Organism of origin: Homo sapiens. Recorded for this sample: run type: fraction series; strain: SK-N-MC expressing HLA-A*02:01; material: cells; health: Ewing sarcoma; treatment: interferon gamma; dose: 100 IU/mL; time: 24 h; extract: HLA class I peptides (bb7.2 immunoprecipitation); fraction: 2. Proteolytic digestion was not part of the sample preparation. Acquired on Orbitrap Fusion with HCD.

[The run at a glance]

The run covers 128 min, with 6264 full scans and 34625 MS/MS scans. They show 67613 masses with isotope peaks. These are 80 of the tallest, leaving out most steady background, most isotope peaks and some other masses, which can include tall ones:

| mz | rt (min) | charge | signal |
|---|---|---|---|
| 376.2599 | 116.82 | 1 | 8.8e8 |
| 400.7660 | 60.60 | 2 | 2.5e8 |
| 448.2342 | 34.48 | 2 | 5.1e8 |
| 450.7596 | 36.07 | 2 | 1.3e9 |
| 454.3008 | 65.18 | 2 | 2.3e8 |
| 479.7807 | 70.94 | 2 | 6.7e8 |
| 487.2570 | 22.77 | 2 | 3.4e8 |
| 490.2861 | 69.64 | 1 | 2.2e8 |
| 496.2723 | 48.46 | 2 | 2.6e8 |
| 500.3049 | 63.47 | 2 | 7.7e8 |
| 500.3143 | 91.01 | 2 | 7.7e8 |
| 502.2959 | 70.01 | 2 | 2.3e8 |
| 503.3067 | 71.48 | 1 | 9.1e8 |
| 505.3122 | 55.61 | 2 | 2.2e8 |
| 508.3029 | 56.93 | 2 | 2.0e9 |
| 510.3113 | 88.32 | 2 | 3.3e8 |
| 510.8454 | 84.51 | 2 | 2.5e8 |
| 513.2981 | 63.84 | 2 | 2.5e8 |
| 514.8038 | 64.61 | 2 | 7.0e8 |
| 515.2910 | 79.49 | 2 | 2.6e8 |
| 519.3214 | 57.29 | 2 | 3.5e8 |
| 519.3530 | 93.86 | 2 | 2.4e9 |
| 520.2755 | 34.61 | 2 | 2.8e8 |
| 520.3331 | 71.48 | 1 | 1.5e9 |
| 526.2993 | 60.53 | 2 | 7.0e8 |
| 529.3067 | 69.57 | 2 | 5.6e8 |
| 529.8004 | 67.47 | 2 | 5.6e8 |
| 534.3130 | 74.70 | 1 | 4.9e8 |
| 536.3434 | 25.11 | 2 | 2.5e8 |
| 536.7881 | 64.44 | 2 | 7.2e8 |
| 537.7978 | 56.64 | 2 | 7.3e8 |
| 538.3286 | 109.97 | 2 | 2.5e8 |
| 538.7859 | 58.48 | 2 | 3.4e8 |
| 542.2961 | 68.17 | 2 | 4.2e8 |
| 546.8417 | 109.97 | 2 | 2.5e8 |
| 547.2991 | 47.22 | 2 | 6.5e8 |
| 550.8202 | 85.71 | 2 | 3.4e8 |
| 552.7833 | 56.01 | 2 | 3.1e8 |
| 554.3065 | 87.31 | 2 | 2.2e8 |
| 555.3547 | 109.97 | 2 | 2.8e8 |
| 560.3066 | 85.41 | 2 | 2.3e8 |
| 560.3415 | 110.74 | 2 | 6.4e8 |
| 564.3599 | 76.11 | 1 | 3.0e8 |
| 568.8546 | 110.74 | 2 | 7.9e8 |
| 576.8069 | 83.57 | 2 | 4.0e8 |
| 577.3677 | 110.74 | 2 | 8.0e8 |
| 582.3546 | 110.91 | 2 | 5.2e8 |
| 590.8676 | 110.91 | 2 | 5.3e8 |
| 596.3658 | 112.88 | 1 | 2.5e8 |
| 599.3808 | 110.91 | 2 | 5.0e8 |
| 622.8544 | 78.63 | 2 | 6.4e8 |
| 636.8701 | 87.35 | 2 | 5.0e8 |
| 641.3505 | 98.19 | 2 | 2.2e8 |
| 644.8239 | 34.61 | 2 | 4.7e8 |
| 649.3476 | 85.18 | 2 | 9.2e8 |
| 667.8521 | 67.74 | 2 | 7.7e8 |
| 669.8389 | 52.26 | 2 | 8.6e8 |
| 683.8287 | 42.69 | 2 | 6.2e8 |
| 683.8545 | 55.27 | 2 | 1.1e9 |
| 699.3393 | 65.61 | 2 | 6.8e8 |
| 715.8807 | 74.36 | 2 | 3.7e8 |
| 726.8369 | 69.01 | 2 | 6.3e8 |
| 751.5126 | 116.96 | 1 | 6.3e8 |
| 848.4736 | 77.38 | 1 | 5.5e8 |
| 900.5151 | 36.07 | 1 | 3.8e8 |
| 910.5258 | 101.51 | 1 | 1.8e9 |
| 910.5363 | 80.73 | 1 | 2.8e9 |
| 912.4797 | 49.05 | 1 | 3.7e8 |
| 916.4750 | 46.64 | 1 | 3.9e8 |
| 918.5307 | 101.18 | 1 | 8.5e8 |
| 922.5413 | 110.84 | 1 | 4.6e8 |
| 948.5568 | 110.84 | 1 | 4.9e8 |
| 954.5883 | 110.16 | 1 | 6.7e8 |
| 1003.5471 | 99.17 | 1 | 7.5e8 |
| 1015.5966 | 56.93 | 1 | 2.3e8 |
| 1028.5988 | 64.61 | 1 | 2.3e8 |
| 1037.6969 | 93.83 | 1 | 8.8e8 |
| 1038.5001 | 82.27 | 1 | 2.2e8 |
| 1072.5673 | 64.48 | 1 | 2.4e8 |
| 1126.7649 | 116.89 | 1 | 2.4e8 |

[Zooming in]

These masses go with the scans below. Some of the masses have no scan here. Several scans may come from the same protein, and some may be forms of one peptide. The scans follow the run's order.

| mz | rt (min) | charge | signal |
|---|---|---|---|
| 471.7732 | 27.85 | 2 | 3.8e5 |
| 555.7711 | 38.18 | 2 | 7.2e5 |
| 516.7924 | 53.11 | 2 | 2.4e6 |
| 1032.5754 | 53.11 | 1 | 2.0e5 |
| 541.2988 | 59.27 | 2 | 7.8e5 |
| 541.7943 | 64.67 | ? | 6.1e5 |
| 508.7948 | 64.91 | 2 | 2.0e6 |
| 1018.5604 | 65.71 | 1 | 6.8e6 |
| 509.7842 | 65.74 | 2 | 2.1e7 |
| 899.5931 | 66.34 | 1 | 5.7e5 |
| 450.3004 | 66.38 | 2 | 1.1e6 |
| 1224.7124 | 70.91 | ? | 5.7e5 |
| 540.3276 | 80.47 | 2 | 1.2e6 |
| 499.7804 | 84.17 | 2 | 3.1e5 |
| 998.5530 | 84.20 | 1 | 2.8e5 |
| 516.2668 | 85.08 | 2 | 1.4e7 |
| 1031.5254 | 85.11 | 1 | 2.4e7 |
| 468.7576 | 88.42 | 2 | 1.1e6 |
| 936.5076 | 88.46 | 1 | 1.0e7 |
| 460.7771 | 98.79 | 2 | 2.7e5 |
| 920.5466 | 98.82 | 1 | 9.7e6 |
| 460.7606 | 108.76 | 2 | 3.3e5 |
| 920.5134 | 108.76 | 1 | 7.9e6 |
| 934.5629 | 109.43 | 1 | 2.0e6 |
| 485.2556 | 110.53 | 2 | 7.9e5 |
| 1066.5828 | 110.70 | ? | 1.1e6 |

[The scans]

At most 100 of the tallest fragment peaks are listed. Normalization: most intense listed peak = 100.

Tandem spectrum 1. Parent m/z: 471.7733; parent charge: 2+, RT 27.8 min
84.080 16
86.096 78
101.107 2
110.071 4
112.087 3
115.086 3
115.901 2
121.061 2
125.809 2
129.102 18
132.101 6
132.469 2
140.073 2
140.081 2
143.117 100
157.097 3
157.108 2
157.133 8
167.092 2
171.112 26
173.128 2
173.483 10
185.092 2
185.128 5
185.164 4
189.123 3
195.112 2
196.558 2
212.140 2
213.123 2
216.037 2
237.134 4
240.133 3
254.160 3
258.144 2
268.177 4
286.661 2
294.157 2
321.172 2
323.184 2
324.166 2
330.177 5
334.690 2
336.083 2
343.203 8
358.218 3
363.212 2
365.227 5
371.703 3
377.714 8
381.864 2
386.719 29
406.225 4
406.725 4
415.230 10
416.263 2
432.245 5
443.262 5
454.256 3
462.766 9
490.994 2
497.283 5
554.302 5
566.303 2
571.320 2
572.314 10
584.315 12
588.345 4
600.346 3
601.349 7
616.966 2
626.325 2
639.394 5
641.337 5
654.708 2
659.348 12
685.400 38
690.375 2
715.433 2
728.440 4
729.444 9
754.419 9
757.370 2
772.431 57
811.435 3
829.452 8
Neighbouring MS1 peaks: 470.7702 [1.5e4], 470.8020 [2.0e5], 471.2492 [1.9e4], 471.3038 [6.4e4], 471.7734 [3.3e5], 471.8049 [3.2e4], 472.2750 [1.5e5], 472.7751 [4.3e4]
Peaks accounted for:
- y(1)+ +L, 132.10
- y(2)+ +G, 189.12
- y(4)+ +KD, 432.25
- y(5)+ +R, 588.35
- y(6)+ +P, 685.40
- y(6)++, 343.20
- y(7)+ +S, 772.43
- y(7)++, 386.72
- y(8)++ +L, 443.26
- b(2)+ +GL, 171.11
- b(3)+ +S, 258.14
- b(6)+ +PRK, 639.39
- b(7)+ +D, 754.42
- b(7)++, 377.71
- b(8)+ +G, 811.44
- b(8)++, 406.23
- y(5)-NH3+, 571.32
- y(6)-NH3++, 334.69
- b(3)-H2O+, 240.13
- a(2)+, 143.12
- prec-H2O++, 462.77
- int(SP-CO), 157.10
- int(SP), 185.09
- int(PR), 254.16
- int(PRKD), 497.28
- int(PRKDG), 554.30
- K-NH3 immonium, 84.08
- L/I immonium, 86.10
- K immonium, 101.11
- R-NH3 immonium, 112.09
- b(8)++ isotope, 406.73
Plausible peptides:
- GLSPRKDGL | 99%

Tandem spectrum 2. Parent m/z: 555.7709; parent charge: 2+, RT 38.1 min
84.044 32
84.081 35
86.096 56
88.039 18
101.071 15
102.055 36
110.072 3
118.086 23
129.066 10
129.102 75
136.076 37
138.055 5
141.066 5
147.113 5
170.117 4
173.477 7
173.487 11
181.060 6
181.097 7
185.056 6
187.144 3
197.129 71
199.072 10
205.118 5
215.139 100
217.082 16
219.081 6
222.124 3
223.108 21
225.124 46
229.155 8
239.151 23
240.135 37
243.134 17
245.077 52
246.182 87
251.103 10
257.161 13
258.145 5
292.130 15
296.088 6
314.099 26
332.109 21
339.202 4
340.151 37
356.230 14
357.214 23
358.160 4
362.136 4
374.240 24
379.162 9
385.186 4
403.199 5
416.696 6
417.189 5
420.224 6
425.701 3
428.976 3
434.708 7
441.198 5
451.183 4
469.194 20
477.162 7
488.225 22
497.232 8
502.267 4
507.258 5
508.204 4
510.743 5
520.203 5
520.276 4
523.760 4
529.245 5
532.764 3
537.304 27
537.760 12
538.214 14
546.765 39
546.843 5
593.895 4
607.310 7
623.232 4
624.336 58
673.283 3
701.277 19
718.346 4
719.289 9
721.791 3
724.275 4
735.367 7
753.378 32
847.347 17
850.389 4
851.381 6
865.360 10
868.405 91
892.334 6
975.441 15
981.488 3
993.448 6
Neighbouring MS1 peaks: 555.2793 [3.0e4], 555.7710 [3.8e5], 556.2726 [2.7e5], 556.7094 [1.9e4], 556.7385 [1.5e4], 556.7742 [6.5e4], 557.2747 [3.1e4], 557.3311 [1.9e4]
Peaks accounted for:
- y(1)+ +V, 118.09
- y(2)+ +K, 246.18
- y(3)+ +Q, 374.24
- y(4)+ +Y, 537.30
- y(5)+ +S, 624.34
- y(6)+ +E, 753.38
- y(7)+ +D, 868.41
- y(7)++, 434.71
- y(8)+ +L, 981.49
- b(2)+ +EL, 243.13
- b(3)+ +D, 358.16
- b(7)+, 865.36
- b(8)+ +K, 993.45
- b(8)++, 497.23
- y(2)-NH3+, 229.16
- y(3)-H2O+, 356.23
- y(3)-NH3+, 357.21
- y(4)-NH3+, 520.28
- y(5)-NH3+, 607.31
- y(6)-H2O+, 735.37
- y(7)-H2O+, 850.39
- y(7)-NH3+, 851.38
- y(7)-H2O++, 425.70
- b(2)-H2O+, 225.12
- b(3)-H2O+, 340.15
- b(4)-H2O+, 469.19
- b(6)-H2O+, 719.29
- b(7)-H2O+, 847.35
- b(8)-H2O+, 975.44
- b(8)-H2O++, 488.23
- a(1)+, 102.06
- a(2)+, 215.14
- prec-H2O++, 546.77
- int(ES-H2O), 199.07
- int(ES), 217.08
- int(SY-CO), 223.11
- int(DE), 245.08
- int(SY), 251.10
- int(QK), 257.16
- int(YQ), 292.13
- int(DES-H2O), 314.10
- int(DES), 332.11
- int(SYQ), 379.16
- int(YQK), 420.22
- int(SYQK), 507.26
- int(ESYQ), 508.20
- E-H2O immonium, 84.04
- K-NH3 immonium, 84.08
- L/I immonium, 86.10
- D immonium, 88.04
- Q immonium, 101.07
- Y immonium, 136.08
Plausible peptides:
- ELDESYQKV | 99%

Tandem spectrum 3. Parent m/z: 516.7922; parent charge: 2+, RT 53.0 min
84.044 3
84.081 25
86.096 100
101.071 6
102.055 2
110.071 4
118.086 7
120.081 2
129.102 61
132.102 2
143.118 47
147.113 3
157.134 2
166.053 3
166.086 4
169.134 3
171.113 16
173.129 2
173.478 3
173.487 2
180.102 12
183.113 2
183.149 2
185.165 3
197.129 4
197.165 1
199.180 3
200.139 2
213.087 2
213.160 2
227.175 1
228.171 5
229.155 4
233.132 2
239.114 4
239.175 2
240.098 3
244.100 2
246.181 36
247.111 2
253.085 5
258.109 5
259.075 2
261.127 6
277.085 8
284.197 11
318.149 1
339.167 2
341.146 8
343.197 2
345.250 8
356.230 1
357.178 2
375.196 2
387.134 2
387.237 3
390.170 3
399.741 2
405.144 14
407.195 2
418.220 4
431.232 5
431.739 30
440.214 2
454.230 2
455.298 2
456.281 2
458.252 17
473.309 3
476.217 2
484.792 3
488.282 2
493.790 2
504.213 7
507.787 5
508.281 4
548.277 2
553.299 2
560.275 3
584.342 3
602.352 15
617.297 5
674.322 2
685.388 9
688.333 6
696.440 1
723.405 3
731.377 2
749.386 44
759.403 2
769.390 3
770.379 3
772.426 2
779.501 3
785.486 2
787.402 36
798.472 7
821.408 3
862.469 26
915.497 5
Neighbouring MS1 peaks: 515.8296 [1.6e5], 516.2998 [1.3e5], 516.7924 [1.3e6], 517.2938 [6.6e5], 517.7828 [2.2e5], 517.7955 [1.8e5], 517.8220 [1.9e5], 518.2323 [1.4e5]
Peaks accounted for:
- y(1)+ +V, 118.09
- y(2)+ +K, 246.18
- y(3)+ +V, 345.25
- y(4)+ +Q, 473.31
- y(5)+ +E, 602.35
- y(6)+ +M(ox), 749.39
- y(6)++, 375.20
- y(7)+ +I, 862.47
- y(7)++, 431.74
- y(8)++ +L, 488.28
- b(2)+ +GL, 171.11
- b(3)+ +I, 284.20
- b(4)+ +M(ox), 431.23
- b(5)+ +E, 560.28
- b(6)+ +Q, 688.33
- b(7)+ +V, 787.40
- b(8)+ +K, 915.50
- b(8)++, 458.25
- y(2)-H2O+, 228.17
- y(2)-NH3+, 229.16
- y(4)-H2O+, 455.30
- y(4)-NH3+, 456.28
- y(5)-H2O+, 584.34
- y(6)-CH4SO+, 685.39
- y(6)-H2O+, 731.38
- y(6)-CH4SO++, 343.20
- y(7)-CH4SO+, 798.47
- y(7)-CH4SO++, 399.74
- b(7)-CH4SO+, 723.41
- b(7)-H2O+, 769.39
- b(7)-NH3+, 770.38
- a(2)+, 143.12
- a(7)+, 759.40
- prec-CH4SO++, 484.79
- prec-H2O++, 507.79
- prec-NH3++, 508.28
- int(LI-CO), 199.18
- int(LI), 227.18
- int(IM(ox)-CO), 233.13
- int(EQ-H2O), 240.10
- int(EQ), 258.11
- int(M(ox)E-H2O), 259.08
- int(IM(ox)), 261.13
- int(M(ox)E), 277.09
- int(EQV-H2O), 339.17
- int(QVK), 356.23
- int(EQV), 357.18
- int(M(ox)EQ-H2O), 387.13
- int(IM(ox)E), 390.17
- int(M(ox)EQ), 405.14
- int(M(ox)EQV), 504.21
- E-H2O immonium, 84.04
- K-NH3 immonium, 84.08
- L/I immonium, 86.10
- Q immonium, 101.07
- E immonium, 102.06
Plausible peptides:
- GLIM(ox)EQVKV | 99%

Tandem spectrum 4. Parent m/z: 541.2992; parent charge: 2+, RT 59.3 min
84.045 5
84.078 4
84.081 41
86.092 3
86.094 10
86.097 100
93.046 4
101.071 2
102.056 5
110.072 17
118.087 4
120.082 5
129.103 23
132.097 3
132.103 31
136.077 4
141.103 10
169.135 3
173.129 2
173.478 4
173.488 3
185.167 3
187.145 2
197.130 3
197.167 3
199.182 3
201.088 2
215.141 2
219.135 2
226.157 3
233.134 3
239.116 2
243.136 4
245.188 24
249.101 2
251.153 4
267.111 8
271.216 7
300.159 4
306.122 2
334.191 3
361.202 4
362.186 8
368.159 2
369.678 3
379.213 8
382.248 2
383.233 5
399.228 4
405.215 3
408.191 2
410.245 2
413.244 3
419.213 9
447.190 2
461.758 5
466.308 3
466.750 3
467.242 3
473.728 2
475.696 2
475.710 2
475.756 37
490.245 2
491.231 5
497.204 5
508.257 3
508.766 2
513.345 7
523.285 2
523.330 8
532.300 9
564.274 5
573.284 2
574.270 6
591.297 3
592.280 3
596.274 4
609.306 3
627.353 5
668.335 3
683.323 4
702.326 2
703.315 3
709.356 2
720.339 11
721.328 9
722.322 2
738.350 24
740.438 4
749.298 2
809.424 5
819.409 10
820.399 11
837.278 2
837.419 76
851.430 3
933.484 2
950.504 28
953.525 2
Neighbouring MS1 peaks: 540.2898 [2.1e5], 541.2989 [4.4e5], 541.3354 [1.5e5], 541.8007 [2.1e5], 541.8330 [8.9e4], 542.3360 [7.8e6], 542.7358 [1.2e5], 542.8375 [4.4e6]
Peaks accounted for:
- y(1)+ +L, 132.10
- y(2)+ +L, 245.19
- b(3)+ +QLH, 379.21
- b(4)+ +E, 508.26
- b(5)+ +T, 609.31
- b(6)+ +E, 738.35
- b(6)++, 369.68
- b(7)+ +V, 837.42
- b(7)++, 419.21
- b(8)+ +L, 950.50
- b(8)++, 475.76
- b(3)-H2O+, 361.20
- b(3)-NH3+, 362.19
- b(4)-H2O+, 490.25
- b(4)-NH3+, 491.23
- b(5)-H2O+, 591.30
- b(5)-NH3+, 592.28
- b(6)-H2O+, 720.34
- b(6)-NH3+, 721.33
- b(7)-H2O+, 819.41
- b(7)-NH3+, 820.40
- b(8)-NH3+, 933.48
- b(8)-H2O++, 466.75
- b(8)-NH3++, 467.24
- a(1)+, 101.07
- a(7)+, 809.42
- prec-H2O++, 532.30
- int(HE-CO), 239.12
- int(HE-H2O), 249.10
- int(LH), 251.15
- int(HE), 267.11
- int(HET), 368.16
- int(HETE), 497.20
- E-H2O immonium, 84.05
- L/I immonium, 86.10
- E immonium, 102.06
- H immonium, 110.07
Plausible peptides:
- QLHETEVLL | 99%

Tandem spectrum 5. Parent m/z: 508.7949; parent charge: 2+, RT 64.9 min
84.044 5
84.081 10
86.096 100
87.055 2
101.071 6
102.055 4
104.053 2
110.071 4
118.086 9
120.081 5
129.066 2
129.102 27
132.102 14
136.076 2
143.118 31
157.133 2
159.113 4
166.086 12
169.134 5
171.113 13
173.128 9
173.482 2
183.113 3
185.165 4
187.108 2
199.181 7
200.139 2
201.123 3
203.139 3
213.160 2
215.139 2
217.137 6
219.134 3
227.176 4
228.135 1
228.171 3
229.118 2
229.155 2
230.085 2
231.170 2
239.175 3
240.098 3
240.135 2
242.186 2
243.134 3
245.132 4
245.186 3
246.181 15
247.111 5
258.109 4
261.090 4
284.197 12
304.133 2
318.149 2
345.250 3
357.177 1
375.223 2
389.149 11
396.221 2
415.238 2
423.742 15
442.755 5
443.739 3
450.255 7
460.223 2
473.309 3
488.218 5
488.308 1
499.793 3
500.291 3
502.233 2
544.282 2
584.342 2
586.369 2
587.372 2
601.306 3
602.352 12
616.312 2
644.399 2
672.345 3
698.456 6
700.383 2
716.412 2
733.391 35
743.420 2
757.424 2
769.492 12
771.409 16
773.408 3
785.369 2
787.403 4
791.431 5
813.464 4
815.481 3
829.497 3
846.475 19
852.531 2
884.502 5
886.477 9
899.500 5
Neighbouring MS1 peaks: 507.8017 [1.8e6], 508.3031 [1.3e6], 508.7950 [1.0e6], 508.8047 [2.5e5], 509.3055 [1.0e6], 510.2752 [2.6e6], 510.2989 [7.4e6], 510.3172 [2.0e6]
Compared with scan 3, this peptide measures about 15.99 Da lighter. Shared peaks include scan 3's b(2)+, b(3)+, y(1)+, y(2)+, y(3)+, y(4)+ and y(5)+. Moved by the same mass: scan 3's b(4)+ to 415.24, b(5)+ to 544.28, b(6)+ to 672.35, b(7)+ to 771.41, b(8)+ to 899.50.
Peaks accounted for:
- y(1)+ +V, 118.09
- y(2)+ +K, 246.18
- y(3)+ +V, 345.25
- y(4)+ +Q, 473.31
- y(5)+ +E, 602.35
- y(6)+ +M, 733.39
- y(7)+ +I, 846.48
- y(7)++, 423.74
- b(2)+ +GL, 171.11
- b(3)+ +I, 284.20
- b(4)+ +M, 415.24
- b(5)+ +E, 544.28
- b(6)+ +Q, 672.35
- b(7)+ +V, 771.41
- b(8)+ +K, 899.50
- b(8)++, 450.26
- y(2)-H2O+, 228.17
- y(2)-NH3+, 229.16
- y(5)-H2O+, 584.34
- a(2)+, 143.12
- prec-H2O++, 499.79
- int(LI-CO), 199.18
- int(QV-CO), 200.14
- int(IM-CO), 217.14
- int(LI), 227.18
- int(QV), 228.14
- int(EQ-H2O), 240.10
- int(IM), 245.13
- int(EQ), 258.11
- int(ME), 261.09
- int(EQV), 357.18
- int(MEQ), 389.15
- int(MEQV), 488.22
- int(IMEQ), 502.23
- E-H2O immonium, 84.04
- K-NH3 immonium, 84.08
- L/I immonium, 86.10
- Q immonium, 101.07
- E immonium, 102.06
- M immonium, 104.05
- prec-H2O++ isotope, 500.29
Plausible peptides:
- GLIMEQVKV | 99%
Likely interfering peptide: VM(ox)APRTVLL/2 at m/z 508.30, with y(1)+ 132.10, y(2)+ 245.19, b(2)+ 247.11, b(3)+ 318.15, y(6)+ 698.46, y(7)+ 769.49, b(8)+ 884.50

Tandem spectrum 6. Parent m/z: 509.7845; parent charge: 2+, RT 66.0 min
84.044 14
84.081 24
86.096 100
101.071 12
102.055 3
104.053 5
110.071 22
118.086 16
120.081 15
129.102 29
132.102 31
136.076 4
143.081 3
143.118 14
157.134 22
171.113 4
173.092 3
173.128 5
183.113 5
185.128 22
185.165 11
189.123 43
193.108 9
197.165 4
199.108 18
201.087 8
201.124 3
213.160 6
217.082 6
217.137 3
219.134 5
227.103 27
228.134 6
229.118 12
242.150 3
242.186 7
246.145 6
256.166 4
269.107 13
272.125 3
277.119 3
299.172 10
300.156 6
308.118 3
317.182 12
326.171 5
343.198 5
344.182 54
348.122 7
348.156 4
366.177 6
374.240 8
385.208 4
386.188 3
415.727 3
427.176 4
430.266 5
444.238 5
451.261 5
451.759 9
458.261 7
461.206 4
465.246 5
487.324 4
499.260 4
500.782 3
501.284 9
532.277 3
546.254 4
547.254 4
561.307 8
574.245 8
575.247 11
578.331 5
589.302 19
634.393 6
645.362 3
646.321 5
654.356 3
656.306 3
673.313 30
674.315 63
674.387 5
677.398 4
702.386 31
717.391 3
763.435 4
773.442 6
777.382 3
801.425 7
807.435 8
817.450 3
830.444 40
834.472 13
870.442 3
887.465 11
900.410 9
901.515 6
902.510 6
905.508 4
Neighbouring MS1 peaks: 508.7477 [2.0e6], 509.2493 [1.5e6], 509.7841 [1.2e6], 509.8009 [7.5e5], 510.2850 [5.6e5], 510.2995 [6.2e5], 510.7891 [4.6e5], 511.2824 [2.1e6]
Peaks accounted for:
- y(1)+ +L, 132.10
- y(2)+ +G, 189.12
- y(3)+ +Q, 317.18
- y(4)+ +I, 430.27
- y(5)+ +M, 561.31
- y(7)+ +SE, 777.38
- b(2)+ +KI, 242.19
- b(4)+ +SE, 458.26
- b(5)+ +M, 589.30
- b(6)+ +I, 702.39
- b(7)+ +Q, 830.44
- b(7)++, 415.73
- b(8)+ +G, 887.47
- b(8)++, 444.24
- y(2)-H2O+, 171.11
- y(3)-H2O+, 299.17
- y(3)-NH3+, 300.16
- b(8)-NH3+, 870.44
- a(6)+, 674.39
- prec-H2O++, 500.78
- int(SEM), 348.12
- int(ISEM), 461.21
- E-H2O immonium, 84.04
- K-NH3 immonium, 84.08
- L/I immonium, 86.10
- Q immonium, 101.07
- E immonium, 102.06
- M immonium, 104.05
Plausible peptides:
- KISEMIQGL | 99%
Likely interfering peptide: LAAEFLKQV/2 at m/z 509.80, with y(1)+ 118.09, b(2)+ 185.13, y(2)+ 246.15, b(3)+ 256.17, y(3)+ 374.24, b(4)+ 385.21, y(4)+ 487.32, b(5)+ 532.28, y(5)+ 634.39, b(6)+ 645.36, y(6)+ 763.44, y(7)+ 834.47, b(8)+ 901.52, y(8)+ 905.51

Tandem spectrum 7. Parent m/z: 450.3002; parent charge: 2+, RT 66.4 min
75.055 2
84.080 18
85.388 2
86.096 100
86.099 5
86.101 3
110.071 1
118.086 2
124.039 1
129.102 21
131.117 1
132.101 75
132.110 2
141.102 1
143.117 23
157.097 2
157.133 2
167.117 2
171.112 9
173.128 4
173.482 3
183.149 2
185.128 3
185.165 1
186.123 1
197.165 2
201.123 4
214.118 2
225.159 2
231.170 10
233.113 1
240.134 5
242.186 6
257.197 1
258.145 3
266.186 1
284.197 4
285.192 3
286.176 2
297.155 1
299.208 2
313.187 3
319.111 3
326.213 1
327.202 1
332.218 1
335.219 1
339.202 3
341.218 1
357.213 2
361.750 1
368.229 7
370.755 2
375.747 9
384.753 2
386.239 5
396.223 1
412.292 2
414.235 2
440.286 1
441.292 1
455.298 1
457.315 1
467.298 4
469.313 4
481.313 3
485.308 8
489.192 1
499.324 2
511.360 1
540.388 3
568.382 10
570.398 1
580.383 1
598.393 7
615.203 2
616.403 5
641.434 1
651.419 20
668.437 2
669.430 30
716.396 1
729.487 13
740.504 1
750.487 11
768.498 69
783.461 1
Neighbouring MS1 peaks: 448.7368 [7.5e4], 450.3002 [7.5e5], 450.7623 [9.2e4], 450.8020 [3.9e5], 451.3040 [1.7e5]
Peaks accounted for:
- y(1)+ +I, 132.10
- y(2)+ +V, 231.17
- y(3)+ +T, 332.22
- y(6)+ +KGV, 616.40
- y(7)+ +I, 729.49
- b(2)+ +GI, 171.11
- b(3)+ +I, 284.20
- b(4)+ +K, 412.29
- b(5)+ +G, 469.31
- b(6)+ +V, 568.38
- b(7)+ +T, 669.43
- b(7)++, 335.22
- b(8)+ +V, 768.50
- b(8)++, 384.75
- y(6)-H2O+, 598.39
- b(3)-H2O+, 266.19
- b(7)-H2O+, 651.42
- b(7)-H2O++, 326.21
- b(8)-H2O+, 750.49
- b(8)-H2O++, 375.75
- a(2)+, 143.12
- a(6)+, 540.39
- a(7)+, 641.43
- a(8)+, 740.50
- prec-H2O++, 441.29
- int(GV-CO), 129.10
- int(GV), 157.10
- int(VT-CO), 173.13
- int(KG), 186.12
- int(VT), 201.12
- int(GVT-H2O), 240.13
- int(IK), 242.19
- int(GVT), 258.15
- int(KGV), 285.19
- int(IKG), 299.21
- int(GVTV), 357.21
- int(KGVT), 386.24
- K-NH3 immonium, 84.08
- L/I immonium, 86.10
Plausible peptides:
- GIIKGVTVI | 99%

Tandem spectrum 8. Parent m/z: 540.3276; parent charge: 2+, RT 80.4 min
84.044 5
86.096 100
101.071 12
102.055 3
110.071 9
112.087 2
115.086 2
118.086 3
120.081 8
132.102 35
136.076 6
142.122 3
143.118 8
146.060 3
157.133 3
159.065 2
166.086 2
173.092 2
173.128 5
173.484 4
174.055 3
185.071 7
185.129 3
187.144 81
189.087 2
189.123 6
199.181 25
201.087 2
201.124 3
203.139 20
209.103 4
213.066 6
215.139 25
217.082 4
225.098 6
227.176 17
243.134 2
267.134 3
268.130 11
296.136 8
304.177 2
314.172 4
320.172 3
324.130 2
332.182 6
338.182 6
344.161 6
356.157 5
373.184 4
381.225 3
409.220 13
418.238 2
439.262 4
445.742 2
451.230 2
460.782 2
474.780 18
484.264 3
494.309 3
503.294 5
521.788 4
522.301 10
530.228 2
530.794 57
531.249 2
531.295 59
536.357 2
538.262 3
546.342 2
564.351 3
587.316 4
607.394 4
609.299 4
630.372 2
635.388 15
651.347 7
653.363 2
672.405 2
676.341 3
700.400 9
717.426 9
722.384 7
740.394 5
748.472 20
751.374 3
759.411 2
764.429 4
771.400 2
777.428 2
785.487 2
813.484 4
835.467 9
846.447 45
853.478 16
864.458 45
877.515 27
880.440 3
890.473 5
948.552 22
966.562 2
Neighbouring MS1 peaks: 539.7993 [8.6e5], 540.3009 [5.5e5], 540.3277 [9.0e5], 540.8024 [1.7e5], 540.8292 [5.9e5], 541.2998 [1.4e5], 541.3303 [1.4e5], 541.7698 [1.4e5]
Peaks accounted for:
- y(1)+ +L, 132.10
- y(2)+ +A, 203.14
- y(3)+ +E, 332.18
- y(6)+ +HAI, 653.36
- y(7)+ +S, 740.39
- y(8)+ +I, 853.48
- y(9)+ +L, 966.56
- b(2)+ +LL, 227.18
- b(5)+ +ISH, 564.35
- b(6)+ +A, 635.39
- b(7)+ +I, 748.47
- b(8)+ +E, 877.52
- b(8)++, 439.26
- b(9)+ +A, 948.55
- b(9)++, 474.78
- y(2)-H2O+, 185.13
- y(3)-H2O+, 314.17
- y(7)-H2O+, 722.38
- y(8)-H2O+, 835.47
- y(8)-H2O++, 418.24
- b(5)-H2O+, 546.34
- a(2)+, 199.18
- a(5)+, 536.36
- a(6)+, 607.39
- int(SHA), 296.14
- int(ISH-H2O), 320.17
- int(ISH), 338.18
- int(ISHA), 409.22
- int(HAIE), 451.23
- E-H2O immonium, 84.04
- L/I immonium, 86.10
- E immonium, 102.06
- H immonium, 110.07
Plausible peptides:
- LLISHAIEAL | 99%

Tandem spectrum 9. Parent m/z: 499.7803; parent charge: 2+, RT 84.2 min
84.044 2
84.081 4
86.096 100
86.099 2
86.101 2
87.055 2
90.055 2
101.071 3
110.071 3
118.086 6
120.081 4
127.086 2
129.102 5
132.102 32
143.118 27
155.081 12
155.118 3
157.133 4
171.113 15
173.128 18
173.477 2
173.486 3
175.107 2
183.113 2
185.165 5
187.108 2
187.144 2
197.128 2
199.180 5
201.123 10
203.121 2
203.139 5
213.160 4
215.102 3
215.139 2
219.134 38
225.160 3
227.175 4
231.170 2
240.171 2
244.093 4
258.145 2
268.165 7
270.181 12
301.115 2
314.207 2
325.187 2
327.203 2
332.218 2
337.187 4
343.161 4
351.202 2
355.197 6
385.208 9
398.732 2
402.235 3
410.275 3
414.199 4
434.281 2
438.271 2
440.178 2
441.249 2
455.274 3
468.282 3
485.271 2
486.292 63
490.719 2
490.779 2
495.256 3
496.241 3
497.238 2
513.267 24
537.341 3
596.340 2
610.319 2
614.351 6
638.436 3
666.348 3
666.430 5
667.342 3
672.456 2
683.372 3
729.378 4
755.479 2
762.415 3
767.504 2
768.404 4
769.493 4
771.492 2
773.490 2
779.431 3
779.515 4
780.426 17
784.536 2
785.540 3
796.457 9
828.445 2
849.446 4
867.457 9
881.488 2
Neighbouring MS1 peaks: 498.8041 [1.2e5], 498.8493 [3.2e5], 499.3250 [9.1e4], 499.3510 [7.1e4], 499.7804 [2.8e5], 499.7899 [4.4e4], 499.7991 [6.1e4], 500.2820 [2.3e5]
Peaks accounted for:
- y(1)+ +L, 132.10
- y(2)+ +S, 219.13
- y(3)+ +L, 332.22
- y(5)+ +PG, 486.29
- y(6)+ +Q, 614.35
- y(7)+ +D, 729.38
- y(8)+ +V, 828.45
- b(2)+ +GL, 171.11
- b(3)+ +V, 270.18
- b(4)+ +D, 385.21
- b(5)+ +Q, 513.27
- b(6)+ +P, 610.32
- b(7)+ +G, 667.34
- b(8)+ +L, 780.43
- b(9)+ +S, 867.46
- y(2)-H2O+, 201.12
- y(3)-H2O+, 314.21
- y(5)-H2O+, 468.28
- y(6)-H2O+, 596.34
- b(5)-H2O+, 495.26
- b(5)-NH3+, 496.24
- b(8)-H2O+, 762.42
- b(9)-H2O+, 849.45
- a(2)+, 143.12
- a(5)+, 485.27
- prec-H2O++, 490.78
- int(PG-CO), 127.09
- int(PG), 155.08
- int(LV-CO), 185.17
- int(VD-CO), 187.11
- int(LV), 213.16
- int(VD), 215.10
- int(DQ), 244.09
- int(GLS), 258.15
- int(PGL), 268.17
- int(VDQ), 343.16
- int(PGLS), 355.20
- Q-NH3 immonium, 84.04
- L/I immonium, 86.10
- Q immonium, 101.07
Plausible peptides:
- GLVDQPGLSL | 99%

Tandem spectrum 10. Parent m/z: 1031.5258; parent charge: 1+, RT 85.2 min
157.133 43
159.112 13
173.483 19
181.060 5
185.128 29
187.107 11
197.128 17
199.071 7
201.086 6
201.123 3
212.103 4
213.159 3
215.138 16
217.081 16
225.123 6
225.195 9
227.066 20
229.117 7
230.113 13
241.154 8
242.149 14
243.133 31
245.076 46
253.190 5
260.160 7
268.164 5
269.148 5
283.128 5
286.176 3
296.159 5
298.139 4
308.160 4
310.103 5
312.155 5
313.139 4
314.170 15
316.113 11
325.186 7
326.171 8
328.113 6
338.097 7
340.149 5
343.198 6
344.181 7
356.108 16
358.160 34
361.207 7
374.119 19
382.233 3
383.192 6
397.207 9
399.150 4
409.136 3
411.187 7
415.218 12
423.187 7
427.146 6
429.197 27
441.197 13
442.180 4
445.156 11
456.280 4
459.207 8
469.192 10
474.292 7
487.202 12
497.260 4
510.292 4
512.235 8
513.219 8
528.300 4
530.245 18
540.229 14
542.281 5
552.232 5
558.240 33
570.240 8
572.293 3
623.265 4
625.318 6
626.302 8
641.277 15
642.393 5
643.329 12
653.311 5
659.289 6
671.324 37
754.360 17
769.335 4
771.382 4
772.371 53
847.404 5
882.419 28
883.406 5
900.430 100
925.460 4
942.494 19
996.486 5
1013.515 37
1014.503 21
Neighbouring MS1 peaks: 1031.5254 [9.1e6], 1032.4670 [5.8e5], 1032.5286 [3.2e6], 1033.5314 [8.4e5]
Peaks accounted for:
- y(2)+ +QL, 260.16
- y(3)+ +T, 361.21
- y(4)+ +L, 474.29
- y(7)+ +EDE, 847.40
- b(2)+ +AL, 185.13
- b(3)+ +E, 314.17
- b(4)+ +D, 429.20
- b(5)+ +E, 558.24
- b(6)+ +L, 671.32
- b(7)+ +T, 772.37
- b(8)+ +Q, 900.43
- y(2)-H2O+, 242.15
- y(3)-H2O+, 343.20
- y(4)-H2O+, 456.28
- b(4)-H2O+, 411.19
- b(5)-H2O+, 540.23
- b(6)-H2O+, 653.31
- b(7)-H2O+, 754.36
- b(8)-H2O+, 882.42
- b(8)-NH3+, 883.41
- a(2)+, 157.13
- a(3)+, 286.18
- a(5)+, 530.25
- a(6)+, 643.33
- prec-H2O+, 1013.52
- prec-NH3+, 1014.50
- int(LT-H2O), 197.13
- int(TQ-H2O), 212.10
- int(LT), 215.14
- int(ED-CO), 217.08
- int(LE-H2O), 225.12
- int(ED-H2O), 227.07
- int(TQ), 230.11
- int(LE), 243.13
- int(ED), 245.08
- int(ELT-H2O), 326.17
- int(LED-H2O), 340.15
- int(ELT), 344.18
- int(EDE-H2O), 356.11
- int(LED), 358.16
- int(EDE), 374.12
- int(DELT), 459.21
- int(LEDE), 487.20
Plausible peptides:
- ALEDELTQL | 99%

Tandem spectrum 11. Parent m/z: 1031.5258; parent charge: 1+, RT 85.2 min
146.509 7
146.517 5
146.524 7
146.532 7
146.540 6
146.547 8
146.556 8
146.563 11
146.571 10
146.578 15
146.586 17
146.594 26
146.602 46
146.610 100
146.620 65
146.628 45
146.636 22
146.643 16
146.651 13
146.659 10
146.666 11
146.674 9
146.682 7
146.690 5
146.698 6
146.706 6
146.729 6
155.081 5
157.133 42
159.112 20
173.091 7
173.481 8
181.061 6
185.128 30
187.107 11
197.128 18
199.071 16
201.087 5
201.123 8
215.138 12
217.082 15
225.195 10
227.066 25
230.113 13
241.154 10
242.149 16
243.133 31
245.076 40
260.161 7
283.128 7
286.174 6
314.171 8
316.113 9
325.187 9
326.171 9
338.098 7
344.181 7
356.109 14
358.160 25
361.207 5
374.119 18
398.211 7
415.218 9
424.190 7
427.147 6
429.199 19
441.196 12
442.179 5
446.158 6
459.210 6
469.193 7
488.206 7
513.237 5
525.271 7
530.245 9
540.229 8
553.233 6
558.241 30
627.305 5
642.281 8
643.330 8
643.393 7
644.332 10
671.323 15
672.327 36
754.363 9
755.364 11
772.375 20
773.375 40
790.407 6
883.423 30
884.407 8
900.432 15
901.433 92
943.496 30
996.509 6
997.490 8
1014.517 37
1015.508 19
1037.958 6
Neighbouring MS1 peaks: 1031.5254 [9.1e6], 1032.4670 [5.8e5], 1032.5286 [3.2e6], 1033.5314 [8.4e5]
Same precursor as scan 10 and at about the same time. Shared peaks include that scan's b(3)+, b(4)+, b(5)+, b(6)+, b(7)+, b(8)+, y(2)+ and y(3)+.
Peaks accounted for:
- y(2)+ +QL, 260.16
- y(3)+ +T, 361.21
- b(2)+ +AL, 185.13
- b(3)+ +E, 314.17
- b(4)+ +D, 429.20
- b(5)+ +E, 558.24
- b(6)+ +L, 671.32
- b(7)+ +T, 772.38
- b(8)+ +Q, 900.43
- y(2)-H2O+, 242.15
- b(5)-H2O+, 540.23
- b(7)-H2O+, 754.36
- a(2)+, 157.13
- a(3)+, 286.17
- a(5)+, 530.25
- a(6)+, 643.33
Plausible peptides:
- ALEDELTQL | 99%

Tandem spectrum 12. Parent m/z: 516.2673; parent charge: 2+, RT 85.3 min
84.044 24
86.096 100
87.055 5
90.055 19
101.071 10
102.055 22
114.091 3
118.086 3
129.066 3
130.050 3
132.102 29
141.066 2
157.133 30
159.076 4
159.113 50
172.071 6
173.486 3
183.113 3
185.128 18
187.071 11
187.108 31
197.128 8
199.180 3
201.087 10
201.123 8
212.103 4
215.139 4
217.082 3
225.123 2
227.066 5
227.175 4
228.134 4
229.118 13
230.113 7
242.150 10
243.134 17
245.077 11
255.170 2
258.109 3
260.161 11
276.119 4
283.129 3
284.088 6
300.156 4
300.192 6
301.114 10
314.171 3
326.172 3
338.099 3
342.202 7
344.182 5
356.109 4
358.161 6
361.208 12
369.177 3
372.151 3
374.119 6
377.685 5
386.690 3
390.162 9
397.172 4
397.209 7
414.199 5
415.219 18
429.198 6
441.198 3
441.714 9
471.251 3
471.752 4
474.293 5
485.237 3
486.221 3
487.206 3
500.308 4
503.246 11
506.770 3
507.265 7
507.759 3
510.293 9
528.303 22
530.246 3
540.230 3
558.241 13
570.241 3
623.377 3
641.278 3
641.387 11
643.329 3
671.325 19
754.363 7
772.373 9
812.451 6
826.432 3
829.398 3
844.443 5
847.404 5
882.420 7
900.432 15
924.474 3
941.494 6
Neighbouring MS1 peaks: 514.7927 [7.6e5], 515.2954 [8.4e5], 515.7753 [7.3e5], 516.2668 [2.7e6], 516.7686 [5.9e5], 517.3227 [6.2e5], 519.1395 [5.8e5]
The same neutral mass as scan 10, in a different charge state and at about the same time. The peaks in common include scan 10's b(5)+, b(6)+, b(7)+, b(8)+, y(2)+, y(3)+, y(4)+ and y(7)+.
Peaks accounted for:
- y(1)+ +L, 132.10
- y(2)+ +Q, 260.16
- y(3)+ +T, 361.21
- y(4)+ +L, 474.29
- y(7)+ +EDE, 847.40
- b(2)+ +AL, 185.13
- b(3)+ +E, 314.17
- b(4)+ +D, 429.20
- b(5)+ +E, 558.24
- b(6)+ +L, 671.33
- b(7)+ +T, 772.37
- b(8)+ +Q, 900.43
- y(1)-H2O+, 114.09
- y(2)-H2O+, 242.15
- y(2)-NH3+, 243.13
- y(3)-NH3+, 344.18
- y(7)-H2O+, 829.40
- b(5)-H2O+, 540.23
- b(7)-H2O+, 754.36
- b(8)-H2O+, 882.42
- a(2)+, 157.13
- a(5)+, 530.25
- a(6)+, 643.33
- prec-H2O++, 507.27
- int(EDE-H2O), 356.11
- int(LED), 358.16
- int(EDE), 374.12
- int(LEDE), 487.21
- E-H2O immonium, 84.04
- L/I immonium, 86.10
- Q immonium, 101.07
- E immonium, 102.06
Plausible peptides:
- ALEDELTQL | 99%
Likely interfering peptide: SVIDIINGEA/2 at m/z 515.77, with y(1)+ 90.06, b(2)+ 187.11, y(3)+ 276.12, b(3)+ 300.19, y(4)+ 390.16, b(4)+ 415.22, y(5)+ 503.25, b(5)+ 528.30, b(6)+ 641.39, b(8)+ 812.45, y(8)+ 844.44, b(9)+ 941.49

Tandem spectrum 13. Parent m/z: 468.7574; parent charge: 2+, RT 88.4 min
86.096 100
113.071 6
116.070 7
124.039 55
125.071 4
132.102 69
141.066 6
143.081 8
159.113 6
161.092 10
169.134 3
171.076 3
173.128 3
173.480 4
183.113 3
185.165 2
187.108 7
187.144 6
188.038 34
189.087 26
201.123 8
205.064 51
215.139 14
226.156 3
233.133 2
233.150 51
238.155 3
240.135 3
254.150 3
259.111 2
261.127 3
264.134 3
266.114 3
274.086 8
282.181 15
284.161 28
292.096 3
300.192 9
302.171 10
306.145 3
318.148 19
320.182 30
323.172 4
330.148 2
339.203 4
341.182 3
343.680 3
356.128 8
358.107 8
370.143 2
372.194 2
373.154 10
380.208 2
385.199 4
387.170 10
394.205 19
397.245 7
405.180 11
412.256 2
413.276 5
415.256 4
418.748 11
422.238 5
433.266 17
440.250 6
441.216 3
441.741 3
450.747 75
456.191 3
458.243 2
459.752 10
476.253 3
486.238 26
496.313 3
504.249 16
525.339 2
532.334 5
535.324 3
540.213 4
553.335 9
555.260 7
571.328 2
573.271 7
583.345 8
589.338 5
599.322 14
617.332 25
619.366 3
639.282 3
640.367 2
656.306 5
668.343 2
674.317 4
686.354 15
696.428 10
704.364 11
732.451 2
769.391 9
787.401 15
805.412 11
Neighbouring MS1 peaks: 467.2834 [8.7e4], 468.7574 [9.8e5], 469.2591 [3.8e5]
Peaks accounted for:
- y(1)+ +L, 132.10
- y(2)+ +T, 233.15
- y(3)+ +S, 320.18
- y(4)+ +L, 433.27
- y(5)+ +V, 532.33
- y(6)+ +S, 619.37
- y(7)+ +L, 732.45
- b(2)+ +GM(ox), 205.06
- b(3)+ +L, 318.15
- b(4)+ +S, 405.18
- b(5)+ +V, 504.25
- b(6)+ +L, 617.33
- b(7)+ +S, 704.36
- b(8)+ +T, 805.41
- y(2)-H2O+, 215.14
- y(3)-H2O+, 302.17
- y(4)-H2O+, 415.26
- b(2)-CH4SO+, 141.07
- b(3)-CH4SO+, 254.15
- b(4)-CH4SO+, 341.18
- b(4)-H2O+, 387.17
- b(5)-CH4SO+, 440.25
- b(5)-H2O+, 486.24
- b(6)-CH4SO+, 553.34
- b(6)-H2O+, 599.32
- b(7)-CH4SO+, 640.37
- b(7)-H2O+, 686.35
- b(8)-H2O+, 787.40
- a(5)+, 476.25
- a(6)+, 589.34
- prec-H2O++, 459.75
- int(SV-CO), 159.11
- int(ST-CO), 161.09
- int(ST-H2O), 171.08
- int(LS-CO), 173.13
- int(LS-H2O), 183.11
- int(SV), 187.11
- int(ST), 189.09
- int(LS), 201.12
- int(M(ox)L-CO), 233.13
- int(M(ox)L), 261.13
- int(LSV-H2O), 282.18
- int(LSV), 300.19
- int(LSVL), 413.28
- L/I immonium, 86.10
Plausible peptides:
- GM(ox)LSVLSTL | 99%

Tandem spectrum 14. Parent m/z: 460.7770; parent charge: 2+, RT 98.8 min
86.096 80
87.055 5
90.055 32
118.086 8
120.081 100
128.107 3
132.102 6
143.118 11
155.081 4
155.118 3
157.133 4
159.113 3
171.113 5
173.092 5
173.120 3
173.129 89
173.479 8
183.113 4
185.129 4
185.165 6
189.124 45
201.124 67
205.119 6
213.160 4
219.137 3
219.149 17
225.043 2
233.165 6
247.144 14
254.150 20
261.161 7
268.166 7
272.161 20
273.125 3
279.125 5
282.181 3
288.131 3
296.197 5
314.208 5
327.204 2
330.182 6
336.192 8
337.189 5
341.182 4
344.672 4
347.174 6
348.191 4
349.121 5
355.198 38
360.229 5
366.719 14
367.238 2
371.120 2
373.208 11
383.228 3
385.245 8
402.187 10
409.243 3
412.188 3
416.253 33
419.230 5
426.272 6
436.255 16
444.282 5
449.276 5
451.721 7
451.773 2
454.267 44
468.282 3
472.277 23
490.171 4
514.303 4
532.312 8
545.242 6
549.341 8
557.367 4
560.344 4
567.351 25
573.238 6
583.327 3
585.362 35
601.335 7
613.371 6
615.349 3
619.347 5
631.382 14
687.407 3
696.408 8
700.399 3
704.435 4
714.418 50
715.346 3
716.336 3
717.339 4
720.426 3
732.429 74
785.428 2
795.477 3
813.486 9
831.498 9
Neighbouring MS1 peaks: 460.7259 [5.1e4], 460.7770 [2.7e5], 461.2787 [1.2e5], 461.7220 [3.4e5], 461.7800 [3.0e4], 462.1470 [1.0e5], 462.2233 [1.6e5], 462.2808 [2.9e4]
Peaks accounted for:
- y(1)+ +A, 90.06
- y(2)+ +V, 189.12
- y(3)+ +F, 336.19
- y(4)+ +I, 449.28
- y(7)+ +ATV, 720.43
- b(2)+ +SL, 201.12
- b(3)+ +A, 272.16
- b(4)+ +T, 373.21
- b(5)+ +V, 472.28
- b(6)+ +I, 585.36
- b(7)+ +F, 732.43
- b(8)+ +V, 831.50
- y(2)-H2O+, 171.11
- y(6)-H2O+, 631.38
- b(2)-H2O+, 183.11
- b(3)-H2O+, 254.15
- b(4)-H2O+, 355.20
- b(5)-H2O+, 454.27
- b(6)-H2O+, 567.35
- b(7)-H2O+, 714.42
- b(8)-H2O+, 813.49
- a(2)+, 173.13
- a(5)+, 444.28
- a(6)+, 557.37
- a(7)+, 704.44
- prec-H2O++, 451.77
- int(AT-H2O), 155.08
- int(LA-CO), 157.13
- int(AT), 173.09
- int(LA), 185.13
- int(VI-CO), 185.17
- int(VI), 213.16
- int(FV-CO), 219.15
- int(IF-CO), 233.17
- int(FV), 247.14
- int(IF), 261.16
- int(TVI-H2O), 296.20
- int(TVI), 314.21
- int(VIF), 360.23
- int(LATV), 385.25
- L/I immonium, 86.10
- F immonium, 120.08
Plausible peptides:
- SLATVIFVA | 99%

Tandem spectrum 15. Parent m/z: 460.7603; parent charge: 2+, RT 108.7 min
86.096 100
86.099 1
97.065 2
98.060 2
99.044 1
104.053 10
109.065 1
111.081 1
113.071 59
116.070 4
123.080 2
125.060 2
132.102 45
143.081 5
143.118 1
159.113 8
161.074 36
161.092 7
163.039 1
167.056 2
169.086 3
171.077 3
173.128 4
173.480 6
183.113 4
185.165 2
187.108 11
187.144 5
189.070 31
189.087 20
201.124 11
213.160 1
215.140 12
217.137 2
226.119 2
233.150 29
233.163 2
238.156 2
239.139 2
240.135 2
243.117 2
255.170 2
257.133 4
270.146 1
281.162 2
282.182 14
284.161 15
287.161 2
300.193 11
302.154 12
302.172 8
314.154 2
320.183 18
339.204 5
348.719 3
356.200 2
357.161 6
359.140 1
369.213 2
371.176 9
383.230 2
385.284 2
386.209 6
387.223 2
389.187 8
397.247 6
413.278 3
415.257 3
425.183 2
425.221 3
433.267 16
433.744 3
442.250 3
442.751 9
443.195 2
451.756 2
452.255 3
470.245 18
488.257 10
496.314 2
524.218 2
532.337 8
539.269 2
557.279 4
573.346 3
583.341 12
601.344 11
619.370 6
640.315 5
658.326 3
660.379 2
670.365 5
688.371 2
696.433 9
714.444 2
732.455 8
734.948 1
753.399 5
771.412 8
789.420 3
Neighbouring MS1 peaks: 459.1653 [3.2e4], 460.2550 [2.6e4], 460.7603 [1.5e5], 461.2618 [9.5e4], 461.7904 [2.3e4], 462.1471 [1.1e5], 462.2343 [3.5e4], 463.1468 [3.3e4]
Compared with scan 13, the neutral mass is about 15.99 Da lighter. Recurring here: scan 13's y(1)+, y(2)+, y(3)+, y(4)+, y(5)+, y(6)+ and y(7)+. Moved by the same mass: that scan's b(2)+ to 189.07, b(3)+ to 302.15, b(4)+ to 389.19, b(5)+ to 488.26, b(6)+ to 601.34.
Peaks accounted for:
- y(1)+ +L, 132.10
- y(2)+ +T, 233.15
- y(3)+ +S, 320.18
- y(4)+ +L, 433.27
- y(5)+ +V, 532.34
- y(6)+ +S, 619.37
- y(7)+ +L, 732.46
- b(2)+ +GM, 189.07
- b(3)+ +L, 302.15
- b(4)+ +S, 389.19
- b(5)+ +V, 488.26
- b(6)+ +L, 601.34
- b(7)+ +S, 688.37
- b(8)+ +T, 789.42
- y(2)-H2O+, 215.14
- y(3)-H2O+, 302.17
- y(4)-H2O+, 415.26
- y(7)-H2O+, 714.44
- b(4)-H2O+, 371.18
- b(5)-H2O+, 470.25
- b(7)-H2O+, 670.37
- b(8)-H2O+, 771.41
- a(2)+, 161.07
- a(6)+, 573.35
- a(7)+, 660.38
- prec-H2O++, 451.76
- prec-NH3++, 452.26
- int(SV-CO), 159.11
- int(ST-CO), 161.09
- int(ST-H2O), 171.08
- int(LS-CO), 173.13
- int(LS-H2O), 183.11
- int(VL-CO), 185.17
- int(SV), 187.11
- int(ST), 189.09
- int(LS), 201.12
- int(VL), 213.16
- int(LSV-H2O), 282.18
- int(LSV), 300.19
- int(SVLS), 387.22
- int(LSVL), 413.28
- L/I immonium, 86.10
- M immonium, 104.05
Plausible peptides:
- GMLSVLSTL | 99%

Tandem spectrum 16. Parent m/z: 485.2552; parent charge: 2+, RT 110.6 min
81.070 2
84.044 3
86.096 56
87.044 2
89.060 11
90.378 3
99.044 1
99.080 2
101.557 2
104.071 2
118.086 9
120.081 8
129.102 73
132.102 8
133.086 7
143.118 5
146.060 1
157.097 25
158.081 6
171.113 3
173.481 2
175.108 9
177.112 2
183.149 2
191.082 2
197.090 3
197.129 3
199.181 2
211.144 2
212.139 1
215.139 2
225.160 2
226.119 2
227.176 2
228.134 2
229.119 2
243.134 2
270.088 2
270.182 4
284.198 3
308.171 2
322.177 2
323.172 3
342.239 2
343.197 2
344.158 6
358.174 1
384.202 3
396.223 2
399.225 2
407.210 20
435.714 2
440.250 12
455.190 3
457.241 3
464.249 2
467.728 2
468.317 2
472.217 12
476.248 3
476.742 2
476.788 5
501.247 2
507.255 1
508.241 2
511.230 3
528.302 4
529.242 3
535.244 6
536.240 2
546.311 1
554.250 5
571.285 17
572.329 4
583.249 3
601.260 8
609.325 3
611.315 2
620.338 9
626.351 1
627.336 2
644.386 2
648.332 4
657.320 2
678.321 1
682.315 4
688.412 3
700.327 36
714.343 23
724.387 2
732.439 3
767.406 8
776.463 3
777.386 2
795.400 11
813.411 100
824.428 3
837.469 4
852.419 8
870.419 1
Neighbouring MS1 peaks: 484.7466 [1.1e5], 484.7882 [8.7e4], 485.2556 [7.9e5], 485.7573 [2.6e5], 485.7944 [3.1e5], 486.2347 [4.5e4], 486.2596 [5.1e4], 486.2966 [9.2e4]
Peaks accounted for: no assignments
Plausible peptides: no confident match

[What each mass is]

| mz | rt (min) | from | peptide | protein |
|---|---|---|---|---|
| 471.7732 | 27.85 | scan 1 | GLSPRKDGL | LBH |
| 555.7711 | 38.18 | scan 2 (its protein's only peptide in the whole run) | ELDESYQKV | PBK (rests on one peptide) |
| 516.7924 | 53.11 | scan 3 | GLIM(ox)EQVKV | TIMM13 |
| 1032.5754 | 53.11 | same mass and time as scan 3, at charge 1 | GLIM(ox)EQVKV | TIMM13 |
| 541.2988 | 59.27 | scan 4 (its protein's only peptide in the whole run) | QLHETEVLL | JAK2 (rests on one peptide) |
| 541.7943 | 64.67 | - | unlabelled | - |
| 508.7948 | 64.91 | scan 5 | GLIMEQVKV | TIMM13 |
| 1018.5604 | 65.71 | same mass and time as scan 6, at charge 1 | KISEMIQGL | INTS7 |
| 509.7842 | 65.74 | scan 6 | KISEMIQGL | INTS7 |
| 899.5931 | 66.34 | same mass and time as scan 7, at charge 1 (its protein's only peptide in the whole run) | GIIKGVTVI | TRAPPC13 (rests on one peptide) |
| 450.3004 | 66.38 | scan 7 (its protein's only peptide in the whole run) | GIIKGVTVI | TRAPPC13 (rests on one peptide) |
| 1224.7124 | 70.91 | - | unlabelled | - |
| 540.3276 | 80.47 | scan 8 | LLISHAIEAL | INTS7 |
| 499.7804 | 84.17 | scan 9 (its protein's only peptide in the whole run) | GLVDQPGLSL | NUDT14 (rests on one peptide) |
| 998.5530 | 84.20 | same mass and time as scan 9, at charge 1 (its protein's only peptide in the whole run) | GLVDQPGLSL | NUDT14 (rests on one peptide) |
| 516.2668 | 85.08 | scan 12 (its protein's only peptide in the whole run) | ALEDELTQL | GPS1 (rests on one peptide) |
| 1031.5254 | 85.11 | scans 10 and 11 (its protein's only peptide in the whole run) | ALEDELTQL | GPS1 (rests on one peptide) |
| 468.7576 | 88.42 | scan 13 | GM(ox)LSVLSTL | INTS7 |
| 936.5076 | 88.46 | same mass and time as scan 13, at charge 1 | GM(ox)LSVLSTL | INTS7 |
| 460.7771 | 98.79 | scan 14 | SLATVIFVA | INTS7 |
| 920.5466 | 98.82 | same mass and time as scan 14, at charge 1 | SLATVIFVA | INTS7 |
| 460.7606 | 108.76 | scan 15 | GMLSVLSTL | INTS7 |
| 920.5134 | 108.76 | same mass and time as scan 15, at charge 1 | GMLSVLSTL | INTS7 |
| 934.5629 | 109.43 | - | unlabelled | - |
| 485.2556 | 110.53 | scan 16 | unlabelled | - |
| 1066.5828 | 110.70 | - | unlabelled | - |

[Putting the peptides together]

- Scans 6, 8, 13, 14 and 15: 4 peptides of Integrator complex subunit 7 (INTS7, Q9NVH2). These scans cover residues 179-187, 310-318, 492-500 and 711-720 of its 962 residues.